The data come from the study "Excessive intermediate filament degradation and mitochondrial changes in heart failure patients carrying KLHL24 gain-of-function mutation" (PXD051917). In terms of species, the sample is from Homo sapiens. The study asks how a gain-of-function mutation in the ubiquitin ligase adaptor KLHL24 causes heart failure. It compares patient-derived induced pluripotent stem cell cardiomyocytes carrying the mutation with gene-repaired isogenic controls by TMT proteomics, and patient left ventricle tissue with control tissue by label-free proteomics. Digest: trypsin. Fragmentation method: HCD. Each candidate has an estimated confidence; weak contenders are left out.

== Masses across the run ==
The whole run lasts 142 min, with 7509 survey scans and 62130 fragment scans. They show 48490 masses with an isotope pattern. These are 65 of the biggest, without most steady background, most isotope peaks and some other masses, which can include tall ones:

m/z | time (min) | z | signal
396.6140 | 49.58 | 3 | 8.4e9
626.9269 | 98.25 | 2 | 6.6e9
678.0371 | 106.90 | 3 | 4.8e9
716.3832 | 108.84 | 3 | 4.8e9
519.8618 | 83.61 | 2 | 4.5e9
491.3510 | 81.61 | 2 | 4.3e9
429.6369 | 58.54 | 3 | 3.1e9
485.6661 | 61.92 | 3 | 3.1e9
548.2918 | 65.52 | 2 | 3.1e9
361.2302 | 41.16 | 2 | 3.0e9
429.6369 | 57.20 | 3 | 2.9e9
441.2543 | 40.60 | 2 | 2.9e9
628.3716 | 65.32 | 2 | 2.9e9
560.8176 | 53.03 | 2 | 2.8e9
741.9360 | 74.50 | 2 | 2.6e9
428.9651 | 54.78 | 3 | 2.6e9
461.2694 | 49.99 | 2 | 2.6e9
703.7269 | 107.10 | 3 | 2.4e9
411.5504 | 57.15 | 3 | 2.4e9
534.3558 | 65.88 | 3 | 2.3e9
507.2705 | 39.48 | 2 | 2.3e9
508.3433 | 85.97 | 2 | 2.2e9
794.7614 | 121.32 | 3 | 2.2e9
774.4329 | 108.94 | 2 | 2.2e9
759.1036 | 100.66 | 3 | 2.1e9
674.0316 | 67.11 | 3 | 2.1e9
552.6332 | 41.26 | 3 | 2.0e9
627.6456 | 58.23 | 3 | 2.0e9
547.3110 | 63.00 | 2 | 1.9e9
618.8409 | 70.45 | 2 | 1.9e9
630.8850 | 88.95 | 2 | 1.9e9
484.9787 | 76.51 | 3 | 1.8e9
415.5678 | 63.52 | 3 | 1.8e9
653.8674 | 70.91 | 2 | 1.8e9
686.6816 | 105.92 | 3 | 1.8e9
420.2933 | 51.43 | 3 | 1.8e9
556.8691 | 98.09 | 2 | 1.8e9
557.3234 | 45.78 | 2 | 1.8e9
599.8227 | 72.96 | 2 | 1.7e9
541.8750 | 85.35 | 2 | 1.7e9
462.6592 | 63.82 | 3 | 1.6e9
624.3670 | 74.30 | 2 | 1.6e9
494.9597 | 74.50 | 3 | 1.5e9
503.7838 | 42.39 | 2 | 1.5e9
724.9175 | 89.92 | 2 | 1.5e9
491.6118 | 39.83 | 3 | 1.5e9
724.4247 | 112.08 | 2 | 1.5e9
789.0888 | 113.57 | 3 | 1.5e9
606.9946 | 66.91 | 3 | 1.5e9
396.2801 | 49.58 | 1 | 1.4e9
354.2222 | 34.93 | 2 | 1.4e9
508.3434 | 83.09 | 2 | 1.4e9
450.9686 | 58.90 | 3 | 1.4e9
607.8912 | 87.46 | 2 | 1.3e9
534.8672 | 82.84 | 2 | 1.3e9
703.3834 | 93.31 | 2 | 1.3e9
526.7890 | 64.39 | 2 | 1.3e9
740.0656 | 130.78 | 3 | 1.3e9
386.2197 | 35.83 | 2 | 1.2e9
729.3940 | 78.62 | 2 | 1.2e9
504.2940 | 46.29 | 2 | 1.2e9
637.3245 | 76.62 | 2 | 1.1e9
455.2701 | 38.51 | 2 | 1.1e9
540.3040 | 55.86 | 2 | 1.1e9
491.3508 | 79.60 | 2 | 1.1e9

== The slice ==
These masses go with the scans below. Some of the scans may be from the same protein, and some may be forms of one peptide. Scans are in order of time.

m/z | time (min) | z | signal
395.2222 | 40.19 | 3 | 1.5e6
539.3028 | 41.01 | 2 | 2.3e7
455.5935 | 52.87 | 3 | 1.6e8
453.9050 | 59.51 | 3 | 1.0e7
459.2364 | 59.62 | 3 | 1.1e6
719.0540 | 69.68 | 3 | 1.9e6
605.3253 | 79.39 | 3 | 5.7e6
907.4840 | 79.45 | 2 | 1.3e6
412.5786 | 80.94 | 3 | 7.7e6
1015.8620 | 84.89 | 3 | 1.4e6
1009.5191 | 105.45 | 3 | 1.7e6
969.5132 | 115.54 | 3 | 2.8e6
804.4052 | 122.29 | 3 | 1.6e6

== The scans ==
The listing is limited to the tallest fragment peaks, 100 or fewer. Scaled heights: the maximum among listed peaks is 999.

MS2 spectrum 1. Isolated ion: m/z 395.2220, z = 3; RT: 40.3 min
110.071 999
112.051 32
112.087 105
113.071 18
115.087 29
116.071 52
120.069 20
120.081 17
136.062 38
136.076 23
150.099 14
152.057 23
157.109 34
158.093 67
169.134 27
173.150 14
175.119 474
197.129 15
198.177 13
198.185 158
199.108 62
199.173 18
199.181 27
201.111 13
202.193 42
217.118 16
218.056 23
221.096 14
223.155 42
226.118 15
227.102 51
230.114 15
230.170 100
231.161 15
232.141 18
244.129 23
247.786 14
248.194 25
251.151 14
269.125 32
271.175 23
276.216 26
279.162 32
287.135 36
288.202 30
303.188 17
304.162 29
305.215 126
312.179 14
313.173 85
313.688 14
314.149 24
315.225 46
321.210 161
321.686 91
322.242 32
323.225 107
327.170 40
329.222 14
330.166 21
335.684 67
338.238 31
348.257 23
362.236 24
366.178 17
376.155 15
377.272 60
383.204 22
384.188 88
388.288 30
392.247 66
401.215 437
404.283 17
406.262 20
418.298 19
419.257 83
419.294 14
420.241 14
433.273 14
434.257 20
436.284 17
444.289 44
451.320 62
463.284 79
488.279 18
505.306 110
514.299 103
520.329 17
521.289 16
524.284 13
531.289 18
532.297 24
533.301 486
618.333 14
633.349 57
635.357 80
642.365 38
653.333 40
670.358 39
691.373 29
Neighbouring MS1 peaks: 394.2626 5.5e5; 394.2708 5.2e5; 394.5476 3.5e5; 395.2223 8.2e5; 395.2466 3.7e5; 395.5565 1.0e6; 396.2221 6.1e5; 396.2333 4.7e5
Interpretation: (tmtpro)-GGNHIPER (99%)
Peaks accounted for: {"175.12": "y1", "304.16": "y2", "401.22": "y3", "201.11": "y3++", "514.30": "y4", "383.20": "y6++", "362.24": "b1", "419.26": "b2", "533.30": "b3", "670.36": "b4", "335.68": "b4++", "157.11": "y1-H2O", "158.09": "y1-NH3", "287.14": "y2-NH3", "384.19": "y3-NH3", "633.35": "y5-H2O", "653.33": "b4-NH3", "327.17": "b4-NH3++", "505.31": "a3", "642.37": "a4", "199.11": "PE-CO internal", "223.16": "HI-CO internal", "227.10": "PE internal", "251.15": "HI internal", "110.07": "imm(H)", "112.09": "imm(R-NH3)", "305.22": "whole tag"}

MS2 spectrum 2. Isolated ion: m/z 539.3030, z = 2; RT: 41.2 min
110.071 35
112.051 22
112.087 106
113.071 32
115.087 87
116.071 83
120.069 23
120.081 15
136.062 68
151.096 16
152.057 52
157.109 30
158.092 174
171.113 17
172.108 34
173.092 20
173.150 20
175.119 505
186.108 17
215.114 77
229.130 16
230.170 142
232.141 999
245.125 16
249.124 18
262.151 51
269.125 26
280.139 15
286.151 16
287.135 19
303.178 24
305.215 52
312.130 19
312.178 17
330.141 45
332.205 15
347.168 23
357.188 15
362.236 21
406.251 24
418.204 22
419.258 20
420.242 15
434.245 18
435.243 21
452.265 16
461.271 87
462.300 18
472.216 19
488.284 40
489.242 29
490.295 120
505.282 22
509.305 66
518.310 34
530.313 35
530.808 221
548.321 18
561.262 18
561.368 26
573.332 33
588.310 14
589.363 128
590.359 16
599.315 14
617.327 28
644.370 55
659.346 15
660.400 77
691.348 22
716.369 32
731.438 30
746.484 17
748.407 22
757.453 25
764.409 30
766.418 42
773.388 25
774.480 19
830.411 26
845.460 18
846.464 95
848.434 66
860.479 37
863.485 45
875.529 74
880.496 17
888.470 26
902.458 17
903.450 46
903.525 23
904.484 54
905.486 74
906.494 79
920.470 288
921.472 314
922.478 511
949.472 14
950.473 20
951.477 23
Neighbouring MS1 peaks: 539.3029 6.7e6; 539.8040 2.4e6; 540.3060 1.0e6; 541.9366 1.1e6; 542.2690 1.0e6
Interpretation: (tmtpro)-GGAVAADGR (99%)
Peaks accounted for: {"175.12": "y1", "232.14": "y2", "347.17": "y3", "418.20": "y4", "489.24": "y5", "245.13": "y5++", "588.31": "y6", "659.35": "y7", "716.37": "y8", "362.24": "b1", "419.26": "b2", "490.30": "b3", "589.36": "b4", "660.40": "b5", "731.44": "b6", "846.46": "b7", "157.11": "y1-H2O", "158.09": "y1-NH3", "215.11": "y2-NH3", "330.14": "y3-NH3", "472.22": "y5-NH3", "462.30": "a3", "561.37": "a4", "112.09": "imm(R-NH3)", "305.22": "whole tag"}

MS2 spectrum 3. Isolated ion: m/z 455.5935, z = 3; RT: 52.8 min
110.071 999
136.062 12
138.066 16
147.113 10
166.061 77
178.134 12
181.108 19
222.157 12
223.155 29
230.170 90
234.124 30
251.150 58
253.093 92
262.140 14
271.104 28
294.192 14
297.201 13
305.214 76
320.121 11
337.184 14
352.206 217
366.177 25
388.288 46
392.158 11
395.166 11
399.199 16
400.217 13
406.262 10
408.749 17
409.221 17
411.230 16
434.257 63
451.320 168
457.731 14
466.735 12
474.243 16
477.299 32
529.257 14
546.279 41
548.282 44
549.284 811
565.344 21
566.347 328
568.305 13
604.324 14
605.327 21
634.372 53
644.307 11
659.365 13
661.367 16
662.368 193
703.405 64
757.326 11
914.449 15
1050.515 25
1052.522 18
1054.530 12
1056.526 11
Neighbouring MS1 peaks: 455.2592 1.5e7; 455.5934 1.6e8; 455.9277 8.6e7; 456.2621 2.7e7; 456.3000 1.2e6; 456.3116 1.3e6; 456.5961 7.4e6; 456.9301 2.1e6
Interpretation: (tmtpro)-EDLSSQLLR (25%)
Peaks accounted for: {"703.41": "y6", "352.21": "y6++", "408.75": "y7++", "434.26": "b1", "549.28": "b2", "662.37": "b3", "406.26": "a1", "634.37": "a3", "305.21": "whole tag"}

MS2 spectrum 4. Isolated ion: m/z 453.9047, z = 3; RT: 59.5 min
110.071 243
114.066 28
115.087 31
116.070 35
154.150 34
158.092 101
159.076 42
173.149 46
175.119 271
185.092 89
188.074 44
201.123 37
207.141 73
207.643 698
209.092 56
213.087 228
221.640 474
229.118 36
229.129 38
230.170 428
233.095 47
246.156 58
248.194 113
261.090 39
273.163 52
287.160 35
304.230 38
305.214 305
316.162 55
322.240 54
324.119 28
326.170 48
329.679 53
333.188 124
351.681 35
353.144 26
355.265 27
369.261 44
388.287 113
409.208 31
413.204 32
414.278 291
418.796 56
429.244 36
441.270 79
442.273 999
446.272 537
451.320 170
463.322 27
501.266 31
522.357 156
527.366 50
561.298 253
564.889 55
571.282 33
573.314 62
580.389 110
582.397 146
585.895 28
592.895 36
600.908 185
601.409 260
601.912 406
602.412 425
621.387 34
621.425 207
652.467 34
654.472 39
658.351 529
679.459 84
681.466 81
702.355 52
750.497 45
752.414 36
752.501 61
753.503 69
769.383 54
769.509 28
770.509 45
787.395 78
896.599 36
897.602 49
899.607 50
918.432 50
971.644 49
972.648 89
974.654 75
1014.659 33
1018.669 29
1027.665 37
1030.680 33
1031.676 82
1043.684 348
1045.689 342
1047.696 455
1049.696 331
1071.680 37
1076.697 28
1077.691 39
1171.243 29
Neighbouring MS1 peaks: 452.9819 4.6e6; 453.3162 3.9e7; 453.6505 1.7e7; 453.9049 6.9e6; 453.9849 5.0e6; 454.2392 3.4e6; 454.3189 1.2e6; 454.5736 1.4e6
Interpretation: (tmtpro)-HMEPDLSAR (99%)
Peaks accounted for: {"175.12": "y1", "246.16": "y2", "333.19": "y3", "446.27": "y4", "561.30": "y5", "658.35": "y6", "329.68": "y6++", "787.40": "y7", "918.43": "y8", "442.27": "b1", "221.64": "b1++", "573.31": "b2", "287.16": "b2++", "702.36": "b3", "351.68": "b3++", "158.09": "y1-NH3", "229.13": "y2-NH3", "316.16": "y3-NH3", "429.24": "y4-NH3", "769.38": "y7-H2O", "414.28": "a1", "326.17": "PDL internal", "413.20": "PDLS internal", "110.07": "imm(H)", "305.21": "whole tag"}

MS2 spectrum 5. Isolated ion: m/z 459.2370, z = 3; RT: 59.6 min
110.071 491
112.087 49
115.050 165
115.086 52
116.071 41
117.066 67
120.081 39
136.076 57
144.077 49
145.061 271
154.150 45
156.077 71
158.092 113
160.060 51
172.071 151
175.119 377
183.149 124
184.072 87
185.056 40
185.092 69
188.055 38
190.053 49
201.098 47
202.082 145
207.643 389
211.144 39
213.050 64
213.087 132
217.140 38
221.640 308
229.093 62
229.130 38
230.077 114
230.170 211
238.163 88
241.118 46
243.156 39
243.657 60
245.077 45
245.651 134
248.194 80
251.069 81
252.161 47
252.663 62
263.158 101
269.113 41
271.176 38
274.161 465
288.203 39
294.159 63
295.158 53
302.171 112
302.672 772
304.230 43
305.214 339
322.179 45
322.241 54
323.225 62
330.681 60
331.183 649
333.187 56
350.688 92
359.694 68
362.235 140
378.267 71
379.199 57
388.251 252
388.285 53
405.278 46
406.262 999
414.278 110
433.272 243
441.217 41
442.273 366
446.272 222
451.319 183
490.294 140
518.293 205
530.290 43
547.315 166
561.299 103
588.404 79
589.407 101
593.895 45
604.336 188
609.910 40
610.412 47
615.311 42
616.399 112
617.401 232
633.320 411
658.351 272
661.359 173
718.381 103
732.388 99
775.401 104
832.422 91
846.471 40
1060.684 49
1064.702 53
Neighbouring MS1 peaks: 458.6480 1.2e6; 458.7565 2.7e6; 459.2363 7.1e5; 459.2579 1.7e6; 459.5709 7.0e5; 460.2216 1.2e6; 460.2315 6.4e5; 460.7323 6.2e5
Compared with scan 4, the neutral mass is about 16.00 Da heavier. Recurring here: scan 4's b1, b1++, y1, y3, y4, y5 and y6. Shifted by that mass, divided by the ion's charge: scan 4's b2++ to 295.16.
Interpretation: (tmtpro)-HM(ox)EPDLSAR (99%)
Peaks accounted for: {"175.12": "y1", "333.19": "y3", "446.27": "y4", "561.30": "y5", "658.35": "y6", "442.27": "b1", "221.64": "b1++", "295.16": "b2++", "158.09": "y1-NH3", "229.13": "y2-NH3", "414.28": "a1", "110.07": "imm(H)", "112.09": "imm(R-NH3)", "305.21": "whole tag"}

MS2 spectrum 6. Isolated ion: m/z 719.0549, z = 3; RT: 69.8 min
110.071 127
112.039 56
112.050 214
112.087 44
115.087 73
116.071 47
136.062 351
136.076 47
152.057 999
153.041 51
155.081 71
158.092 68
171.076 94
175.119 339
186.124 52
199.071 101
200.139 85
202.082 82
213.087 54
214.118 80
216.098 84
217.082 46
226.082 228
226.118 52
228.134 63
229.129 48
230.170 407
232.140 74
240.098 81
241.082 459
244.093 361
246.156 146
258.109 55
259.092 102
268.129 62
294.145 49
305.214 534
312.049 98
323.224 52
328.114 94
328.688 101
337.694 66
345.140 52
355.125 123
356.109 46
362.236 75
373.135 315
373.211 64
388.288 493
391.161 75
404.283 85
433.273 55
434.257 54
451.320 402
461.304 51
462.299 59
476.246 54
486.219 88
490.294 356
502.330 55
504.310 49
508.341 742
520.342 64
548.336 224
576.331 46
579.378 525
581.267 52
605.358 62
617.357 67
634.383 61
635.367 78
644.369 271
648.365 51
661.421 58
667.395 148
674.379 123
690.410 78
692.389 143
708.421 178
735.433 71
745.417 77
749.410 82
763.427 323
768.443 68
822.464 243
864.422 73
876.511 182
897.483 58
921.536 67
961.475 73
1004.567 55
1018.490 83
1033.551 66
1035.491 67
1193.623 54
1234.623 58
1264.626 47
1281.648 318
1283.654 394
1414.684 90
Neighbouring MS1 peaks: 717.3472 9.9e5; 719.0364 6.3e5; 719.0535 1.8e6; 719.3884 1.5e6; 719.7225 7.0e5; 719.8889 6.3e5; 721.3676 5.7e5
Interpretation: (ac)-SENLDK(tmtpro)SNVNEAGK(tmtpro) (99%)
Peaks accounted for: {"451.32": "y1", "508.34": "y2", "579.38": "y3", "708.42": "y4", "822.46": "y5", "921.54": "y6", "259.09": "b2", "373.14": "b3", "486.22": "b4", "1033.55": "b6", "1234.62": "b8", "690.41": "y4-H2O", "241.08": "b2-H2O", "355.13": "b3-H2O", "356.11": "b3-NH3", "345.14": "a3", "240.10": "EAG-H2O internal", "258.11": "EAG internal", "617.36": "DK(tmtpro)S-H2O internal", "634.38": "K(tmtpro)SN internal", "635.37": "DK(tmtpro)S internal", "661.42": "LDK(tmtpro) internal", "749.41": "DK(tmtpro)SN internal", "305.21": "whole tag"}
Probably mixed in: (tmtpro)-QATSALQQEETSEK(tmtpro) (3+, m/z 720.05): b2 504.31, b3 605.36, y3 667.40, b4 692.39, b5 763.43, y4 768.44, b6 876.51, y5 897.48, b7 1004.57

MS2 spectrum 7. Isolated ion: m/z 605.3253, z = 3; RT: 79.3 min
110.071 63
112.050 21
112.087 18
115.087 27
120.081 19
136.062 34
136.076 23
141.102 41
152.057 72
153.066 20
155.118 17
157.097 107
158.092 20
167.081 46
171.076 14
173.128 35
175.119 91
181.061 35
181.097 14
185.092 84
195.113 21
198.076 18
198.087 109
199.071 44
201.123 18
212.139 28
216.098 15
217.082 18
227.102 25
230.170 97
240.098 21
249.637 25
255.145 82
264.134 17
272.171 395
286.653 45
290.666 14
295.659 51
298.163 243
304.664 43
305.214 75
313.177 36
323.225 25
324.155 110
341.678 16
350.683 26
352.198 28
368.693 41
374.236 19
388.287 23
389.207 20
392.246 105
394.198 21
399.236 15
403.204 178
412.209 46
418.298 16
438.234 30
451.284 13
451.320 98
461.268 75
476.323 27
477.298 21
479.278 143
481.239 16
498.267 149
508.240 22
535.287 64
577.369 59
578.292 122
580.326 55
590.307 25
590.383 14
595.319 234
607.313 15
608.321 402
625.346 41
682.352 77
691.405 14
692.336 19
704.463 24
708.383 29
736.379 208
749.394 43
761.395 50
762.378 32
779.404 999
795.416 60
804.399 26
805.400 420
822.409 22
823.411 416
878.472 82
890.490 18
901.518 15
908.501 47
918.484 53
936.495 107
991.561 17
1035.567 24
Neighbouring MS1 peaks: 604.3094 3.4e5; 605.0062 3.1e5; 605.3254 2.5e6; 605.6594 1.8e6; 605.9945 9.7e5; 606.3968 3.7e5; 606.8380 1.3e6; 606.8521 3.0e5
Interpretation: (tmtpro)-SSEQSLVPSPPEPR (99%)
Peaks accounted for: {"175.12": "y1", "272.17": "y2", "498.27": "y4", "249.64": "y4++", "595.32": "y5", "298.16": "y5++", "682.35": "y6", "341.68": "y6++", "779.40": "y7", "878.47": "y8", "991.56": "y9", "392.25": "b1", "479.28": "b2", "608.32": "b3", "736.38": "b4", "823.41": "b5", "936.50": "b6", "1035.57": "b7", "158.09": "y1-NH3", "255.15": "y2-NH3", "481.24": "y4-NH3", "578.29": "y5-NH3", "761.40": "y7-H2O", "762.38": "y7-NH3", "461.27": "b2-H2O", "590.31": "b3-H2O", "805.40": "b5-H2O", "918.48": "b6-H2O", "451.28": "a2", "580.33": "a3", "708.38": "a4", "795.42": "a5", "908.50": "a6", "157.10": "PS-CO internal", "167.08": "PS-H2O internal", "173.13": "SL-CO internal", "185.09": "PS internal", "195.11": "PP internal", "198.09": "QS-H2O internal", "199.07": "SE-H2O internal", "201.12": "SL internal", "216.10": "QS internal", "217.08": "SE internal", "227.10": "PE internal", "324.16": "PPE internal", "508.24": "PSPPE internal", "112.09": "imm(R-NH3)", "305.21": "whole tag"}

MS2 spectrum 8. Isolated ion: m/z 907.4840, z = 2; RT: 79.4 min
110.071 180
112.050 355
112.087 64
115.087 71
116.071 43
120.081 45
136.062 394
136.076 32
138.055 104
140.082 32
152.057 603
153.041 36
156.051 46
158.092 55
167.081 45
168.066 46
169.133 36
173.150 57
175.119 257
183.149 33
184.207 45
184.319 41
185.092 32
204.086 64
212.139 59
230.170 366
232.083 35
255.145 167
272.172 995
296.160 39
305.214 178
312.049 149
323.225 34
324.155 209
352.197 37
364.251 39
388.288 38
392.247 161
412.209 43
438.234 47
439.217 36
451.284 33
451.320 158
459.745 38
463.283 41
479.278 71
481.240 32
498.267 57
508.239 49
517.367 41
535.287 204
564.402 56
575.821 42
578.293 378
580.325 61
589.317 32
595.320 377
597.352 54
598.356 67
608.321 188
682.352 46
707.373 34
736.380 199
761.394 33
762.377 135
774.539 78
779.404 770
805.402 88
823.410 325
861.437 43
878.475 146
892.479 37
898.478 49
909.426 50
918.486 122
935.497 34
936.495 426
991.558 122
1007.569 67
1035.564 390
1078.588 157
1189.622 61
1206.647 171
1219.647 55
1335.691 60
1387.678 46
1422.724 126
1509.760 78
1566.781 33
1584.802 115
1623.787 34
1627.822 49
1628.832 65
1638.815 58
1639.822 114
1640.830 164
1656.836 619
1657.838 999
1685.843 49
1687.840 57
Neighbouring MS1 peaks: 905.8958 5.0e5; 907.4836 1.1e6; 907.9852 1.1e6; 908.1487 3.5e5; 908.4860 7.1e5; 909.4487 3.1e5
The same neutral mass as scan 7, in a different charge state and at about the same time. Shared peaks include scan 7's y1, y2, y4, y5, y6, y7, y8 and y9.
Interpretation: (tmtpro)-SSEQSLVPSPPEPR (99%)
Peaks accounted for: {"175.12": "y1", "272.17": "y2", "498.27": "y4", "595.32": "y5", "682.35": "y6", "779.40": "y7", "878.48": "y8", "991.56": "y9", "1078.59": "y10", "1206.65": "y11", "1335.69": "y12", "1422.72": "y13", "392.25": "b1", "479.28": "b2", "608.32": "b3", "736.38": "b4", "823.41": "b5", "936.50": "b6", "1035.56": "b7", "1219.65": "b9", "158.09": "y1-NH3", "255.15": "y2-NH3", "481.24": "y4-NH3", "578.29": "y5-NH3", "761.39": "y7-H2O", "762.38": "y7-NH3", "1189.62": "y11-NH3", "805.40": "b5-H2O", "918.49": "b6-H2O", "364.25": "a1", "451.28": "a2", "580.33": "a3", "1007.57": "a7", "898.48": "precursor-H2O++", "167.08": "PS-H2O internal", "185.09": "PS internal", "324.16": "PPE internal", "508.24": "PSPPE internal", "112.09": "imm(R-NH3)", "305.21": "whole tag"}

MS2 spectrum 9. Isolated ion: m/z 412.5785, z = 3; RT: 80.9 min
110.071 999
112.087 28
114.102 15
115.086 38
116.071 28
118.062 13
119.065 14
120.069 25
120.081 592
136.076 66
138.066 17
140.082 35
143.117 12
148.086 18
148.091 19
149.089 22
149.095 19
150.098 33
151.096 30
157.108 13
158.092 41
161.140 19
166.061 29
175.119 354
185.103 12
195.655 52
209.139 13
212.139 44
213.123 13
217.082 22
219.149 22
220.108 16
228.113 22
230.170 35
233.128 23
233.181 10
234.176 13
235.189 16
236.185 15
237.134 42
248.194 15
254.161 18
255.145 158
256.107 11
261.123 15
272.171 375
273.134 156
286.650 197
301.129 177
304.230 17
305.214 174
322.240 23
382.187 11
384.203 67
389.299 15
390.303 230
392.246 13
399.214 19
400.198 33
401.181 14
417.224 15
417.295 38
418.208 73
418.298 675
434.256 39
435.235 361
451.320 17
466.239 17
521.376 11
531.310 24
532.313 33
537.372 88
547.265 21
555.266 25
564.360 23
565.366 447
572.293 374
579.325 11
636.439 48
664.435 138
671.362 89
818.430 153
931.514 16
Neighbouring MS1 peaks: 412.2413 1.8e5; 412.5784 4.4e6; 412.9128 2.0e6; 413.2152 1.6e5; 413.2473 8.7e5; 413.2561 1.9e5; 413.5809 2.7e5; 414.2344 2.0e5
Interpretation: (tmtpro)-IFVHYPR (99%)
Peaks accounted for: {"175.12": "y1", "272.17": "y2", "435.24": "y3", "572.29": "y4", "286.65": "y4++", "671.36": "y5", "818.43": "y6", "418.30": "b1", "565.37": "b2", "664.44": "b3", "531.31": "b6++", "157.11": "y1-H2O", "158.09": "y1-NH3", "254.16": "y2-H2O", "255.15": "y2-NH3", "417.22": "y3-H2O", "418.21": "y3-NH3", "555.27": "y4-NH3", "392.25": "b4-H2O++", "390.30": "a1", "537.37": "a2", "636.44": "a3", "209.14": "VH-CO internal", "233.13": "YP-CO internal", "237.13": "VH internal", "261.12": "YP internal", "273.13": "HY-CO internal", "301.13": "HY internal", "384.20": "FVH internal", "400.20": "VHY internal", "547.27": "FVHY internal", "110.07": "imm(H)", "112.09": "imm(R-NH3)", "120.08": "imm(F)", "136.08": "imm(Y)", "305.21": "whole tag"}

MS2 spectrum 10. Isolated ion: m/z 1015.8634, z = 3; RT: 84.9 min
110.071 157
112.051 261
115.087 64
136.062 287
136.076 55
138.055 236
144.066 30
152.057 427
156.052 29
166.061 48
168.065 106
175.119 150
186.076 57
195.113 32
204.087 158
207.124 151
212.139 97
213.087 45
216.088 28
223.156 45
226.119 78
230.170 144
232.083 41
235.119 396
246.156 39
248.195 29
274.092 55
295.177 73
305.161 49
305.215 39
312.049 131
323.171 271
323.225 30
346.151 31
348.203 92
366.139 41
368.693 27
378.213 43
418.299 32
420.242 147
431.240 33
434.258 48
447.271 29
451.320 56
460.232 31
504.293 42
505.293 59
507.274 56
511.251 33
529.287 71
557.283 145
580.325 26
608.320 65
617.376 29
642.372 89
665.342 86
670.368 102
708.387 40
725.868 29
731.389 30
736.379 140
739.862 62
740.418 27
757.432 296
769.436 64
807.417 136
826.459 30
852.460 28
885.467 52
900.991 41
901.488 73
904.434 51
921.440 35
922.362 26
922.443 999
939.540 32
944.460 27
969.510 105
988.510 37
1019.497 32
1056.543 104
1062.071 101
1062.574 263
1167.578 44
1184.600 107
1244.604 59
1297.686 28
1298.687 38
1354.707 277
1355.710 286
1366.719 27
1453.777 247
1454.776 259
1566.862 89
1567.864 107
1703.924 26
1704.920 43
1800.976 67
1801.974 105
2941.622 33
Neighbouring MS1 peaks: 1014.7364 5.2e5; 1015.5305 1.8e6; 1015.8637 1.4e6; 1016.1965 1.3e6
Interpretation: (tmtpro)-DSTGAADPPQPHIVGIQSPDQQAALAR selected as M+1 (99%)
Peaks accounted for: {"175.12": "y1", "246.16": "y2", "757.43": "y7", "969.51": "y9", "1056.54": "y10", "1184.60": "y11", "1297.69": "y12", "1354.71": "y13", "1453.78": "y14", "1566.86": "y15", "1703.92": "y16", "852.46": "y16++", "1800.98": "y17", "900.99": "y17++", "1062.07": "y20++", "420.24": "b1", "507.27": "b2", "608.32": "b3", "665.34": "b4", "736.38": "b5", "807.42": "b6", "922.44": "b7", "1019.50": "b8", "1244.60": "b10", "739.86": "b12++", "1167.58": "y11-NH3", "904.43": "b7-H2O", "580.33": "a3", "708.39": "a5", "323.17": "PPQ internal", "348.20": "PHI internal", "447.27": "PHIV internal", "460.23": "PQPH internal", "504.29": "PHIVG internal", "557.28": "PPQPH internal", "617.38": "PHIVGI internal", "670.37": "PPQPHI internal", "110.07": "imm(H)", "305.22": "whole tag", "505.29": "PHIVG internal 13C", "901.49": "y17++ 13C", "1062.57": "y20++ 13C", "1298.69": "y12 13C", "1355.71": "y13 13C", "1454.78": "y14 13C", "1567.86": "y15 13C", "1704.92": "y16 13C", "1801.97": "y17 13C"}

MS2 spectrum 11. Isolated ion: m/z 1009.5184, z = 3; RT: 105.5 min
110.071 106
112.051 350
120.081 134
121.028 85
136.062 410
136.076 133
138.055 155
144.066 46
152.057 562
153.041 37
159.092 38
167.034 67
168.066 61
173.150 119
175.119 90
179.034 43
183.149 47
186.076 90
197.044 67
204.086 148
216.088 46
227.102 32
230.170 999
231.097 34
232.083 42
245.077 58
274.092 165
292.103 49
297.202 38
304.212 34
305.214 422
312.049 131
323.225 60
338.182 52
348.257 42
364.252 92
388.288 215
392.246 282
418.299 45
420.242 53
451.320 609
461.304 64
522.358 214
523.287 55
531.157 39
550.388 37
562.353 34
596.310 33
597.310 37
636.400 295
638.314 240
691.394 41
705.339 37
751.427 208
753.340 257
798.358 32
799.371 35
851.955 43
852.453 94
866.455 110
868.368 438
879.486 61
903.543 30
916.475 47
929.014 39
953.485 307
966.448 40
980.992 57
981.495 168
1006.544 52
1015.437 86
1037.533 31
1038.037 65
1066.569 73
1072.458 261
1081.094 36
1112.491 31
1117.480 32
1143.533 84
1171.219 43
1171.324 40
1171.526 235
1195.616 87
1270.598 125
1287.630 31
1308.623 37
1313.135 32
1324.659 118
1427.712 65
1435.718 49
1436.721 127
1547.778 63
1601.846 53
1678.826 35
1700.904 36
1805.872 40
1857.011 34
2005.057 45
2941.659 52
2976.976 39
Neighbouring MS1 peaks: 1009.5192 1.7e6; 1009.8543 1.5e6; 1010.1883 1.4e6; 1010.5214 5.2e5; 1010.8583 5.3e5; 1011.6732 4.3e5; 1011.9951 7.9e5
Interpretation: (tmtpro)-SMDDDFGVVK(tmtpro)EEISDDNAK(tmtpro) (99%)
Peaks accounted for: {"451.32": "y1", "522.36": "y2", "636.40": "y3", "751.43": "y4", "866.46": "y5", "953.49": "y6", "1066.57": "y7", "1195.62": "y8", "1324.66": "y9", "392.25": "b1", "523.29": "b2", "638.31": "b3", "753.34": "b4", "868.37": "b5", "1015.44": "b6", "1072.46": "b7", "1171.53": "b8", "1270.60": "b9", "851.96": "b10++", "916.48": "b11++", "980.99": "b12++", "1037.53": "b13++", "364.25": "a1", "1143.53": "a8", "691.39": "K(tmtpro)EE internal", "120.08": "imm(F)", "305.21": "whole tag", "1038.04": "b13++ 13C"}

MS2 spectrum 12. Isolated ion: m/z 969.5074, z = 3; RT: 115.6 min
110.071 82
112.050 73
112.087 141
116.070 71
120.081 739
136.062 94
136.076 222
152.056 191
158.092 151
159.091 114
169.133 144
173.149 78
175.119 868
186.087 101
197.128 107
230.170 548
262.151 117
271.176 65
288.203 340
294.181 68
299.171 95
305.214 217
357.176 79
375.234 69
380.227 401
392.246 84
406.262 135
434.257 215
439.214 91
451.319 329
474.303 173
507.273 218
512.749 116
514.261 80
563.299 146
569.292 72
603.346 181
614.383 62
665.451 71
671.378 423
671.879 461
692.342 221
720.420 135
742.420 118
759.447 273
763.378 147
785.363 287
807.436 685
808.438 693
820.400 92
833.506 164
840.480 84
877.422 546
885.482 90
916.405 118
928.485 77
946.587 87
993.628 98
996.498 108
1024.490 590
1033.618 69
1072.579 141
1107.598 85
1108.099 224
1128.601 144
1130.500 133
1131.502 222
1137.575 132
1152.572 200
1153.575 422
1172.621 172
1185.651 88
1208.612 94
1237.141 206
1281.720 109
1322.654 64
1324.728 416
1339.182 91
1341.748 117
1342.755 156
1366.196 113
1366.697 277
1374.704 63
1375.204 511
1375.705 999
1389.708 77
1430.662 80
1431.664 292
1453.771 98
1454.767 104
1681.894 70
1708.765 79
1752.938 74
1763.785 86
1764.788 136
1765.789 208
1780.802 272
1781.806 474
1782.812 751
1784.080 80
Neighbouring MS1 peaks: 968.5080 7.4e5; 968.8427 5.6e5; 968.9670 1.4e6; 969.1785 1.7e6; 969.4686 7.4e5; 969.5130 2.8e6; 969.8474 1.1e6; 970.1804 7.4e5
Interpretation: (tmtpro)-EEEAGGFIAN(deam)LEPVSLADREVISR (35%)
Peaks accounted for: {"175.12": "y1", "262.15": "y2", "375.23": "y3", "474.30": "y4", "603.35": "y5", "759.45": "y6", "380.23": "y6++", "1341.75": "y12", "671.38": "y12++", "1072.58": "y20++", "1108.10": "y21++", "1237.14": "y23++", "434.26": "b1", "563.30": "b2", "692.34": "b3", "763.38": "b4", "820.40": "b5", "877.42": "b6", "1024.49": "b7", "1137.58": "b8", "1208.61": "b9", "1366.70": "b23++", "158.09": "y1-NH3", "742.42": "y6-NH3", "928.49": "y8-NH3", "1128.60": "y10-NH3", "1324.73": "y12-NH3", "1453.77": "y13-NH3", "406.26": "a1", "996.50": "a7", "186.09": "AGG internal", "112.09": "imm(R-NH3)", "120.08": "imm(F)", "305.21": "whole tag", "671.88": "y12++ 13C", "1342.76": "y12 13C", "1454.77": "y13-NH3 13C"}

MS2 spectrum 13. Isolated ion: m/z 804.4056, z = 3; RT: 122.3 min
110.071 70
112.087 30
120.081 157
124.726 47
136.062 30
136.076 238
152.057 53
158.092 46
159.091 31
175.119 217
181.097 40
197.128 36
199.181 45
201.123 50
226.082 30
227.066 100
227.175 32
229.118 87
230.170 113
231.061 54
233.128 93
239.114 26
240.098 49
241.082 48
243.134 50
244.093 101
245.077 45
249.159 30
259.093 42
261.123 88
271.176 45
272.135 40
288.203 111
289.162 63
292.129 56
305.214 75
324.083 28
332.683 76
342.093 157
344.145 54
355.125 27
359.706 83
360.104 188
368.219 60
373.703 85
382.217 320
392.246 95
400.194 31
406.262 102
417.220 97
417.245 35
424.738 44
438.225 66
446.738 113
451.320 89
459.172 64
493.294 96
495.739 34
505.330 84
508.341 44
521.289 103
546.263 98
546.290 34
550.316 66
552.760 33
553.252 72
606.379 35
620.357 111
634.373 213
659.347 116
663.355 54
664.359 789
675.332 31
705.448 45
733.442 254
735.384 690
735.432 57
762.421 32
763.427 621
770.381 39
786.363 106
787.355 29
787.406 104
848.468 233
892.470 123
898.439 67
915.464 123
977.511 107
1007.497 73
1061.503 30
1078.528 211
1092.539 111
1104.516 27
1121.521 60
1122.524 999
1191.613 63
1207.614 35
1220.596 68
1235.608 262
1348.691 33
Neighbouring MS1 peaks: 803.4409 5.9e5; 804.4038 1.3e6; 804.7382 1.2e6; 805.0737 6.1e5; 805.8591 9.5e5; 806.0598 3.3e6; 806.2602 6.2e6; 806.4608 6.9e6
Interpretation: (tmtpro)-SIDDLEDQLYQQLEQNR (99%)
Peaks accounted for: {"175.12": "y1", "289.16": "y2", "417.22": "y3", "546.26": "y4", "659.35": "y5", "787.41": "y6", "915.46": "y7", "1078.53": "y8", "1191.61": "y9", "392.25": "b1", "505.33": "b2", "620.36": "b3", "735.38": "b4", "848.47": "b5", "977.51": "b6", "1092.54": "b7", "1220.60": "b8", "158.09": "y1-NH3", "272.14": "y2-NH3", "400.19": "y3-NH3", "770.38": "y6-NH3", "898.44": "y7-NH3", "1061.50": "y8-NH3", "344.15": "IDD internal", "112.09": "imm(R-NH3)", "136.08": "imm(Y)", "305.21": "whole tag"}

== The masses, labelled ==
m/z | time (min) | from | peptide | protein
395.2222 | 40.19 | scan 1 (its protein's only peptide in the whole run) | (tmtpro)-GGNHIPER | DUSP11 (rests on one peptide)
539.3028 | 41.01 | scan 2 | (tmtpro)-GGAVAADGR | DVL3 (or a close relative)
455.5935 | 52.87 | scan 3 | (tmtpro)-EDLSSQLLR (only a guess) | GOLGA1, if the peptide is right
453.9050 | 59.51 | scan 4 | (tmtpro)-HMEPDLSAR | ECSIT
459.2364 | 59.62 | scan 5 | (tmtpro)-HM(ox)EPDLSAR | ECSIT
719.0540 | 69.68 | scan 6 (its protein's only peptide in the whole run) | (ac)-SENLDK(tmtpro)SNVNEAGK(tmtpro) | TCP11L1 (rests on one peptide)
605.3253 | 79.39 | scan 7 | (tmtpro)-SSEQSLVPSPPEPR | ECSIT
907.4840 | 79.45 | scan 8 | (tmtpro)-SSEQSLVPSPPEPR | ECSIT
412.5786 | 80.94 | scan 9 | (tmtpro)-IFVHYPR | ECSIT
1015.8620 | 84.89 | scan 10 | (tmtpro)-DSTGAADPPQPHIVGIQSPDQQAALAR selected as M+1 | ECSIT
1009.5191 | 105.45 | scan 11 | (tmtpro)-SMDDDFGVVK(tmtpro)EEISDDNAK(tmtpro) | DVL3
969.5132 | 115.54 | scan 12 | (tmtpro)-EEEAGGFIAN(deam)LEPVSLADREVISR (only a guess) | EXOSC2, if the peptide is right
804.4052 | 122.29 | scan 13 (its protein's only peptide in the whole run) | (tmtpro)-SIDDLEDQLYQQLEQNR | TPM1 (rests on one peptide)

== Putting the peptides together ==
- Scans 2 and 11: 2 peptides of Segment polarity protein dishevelled homolog DVL-3 (DVL3, Q92997). These scans cover residues 48-66 and 284-292 of its 716 residues. 1 of the peptides could also come from a close relative.
- Scans 4, 5, 7, 8, 9 and 10: 4 peptides of Evolutionarily conserved signaling intermediate in Toll pathway, mitochondrial (ECSIT, Q9BQ95). These scans cover residues 49-62, 150-156, 233-241 and 252-278 of its 431 residues.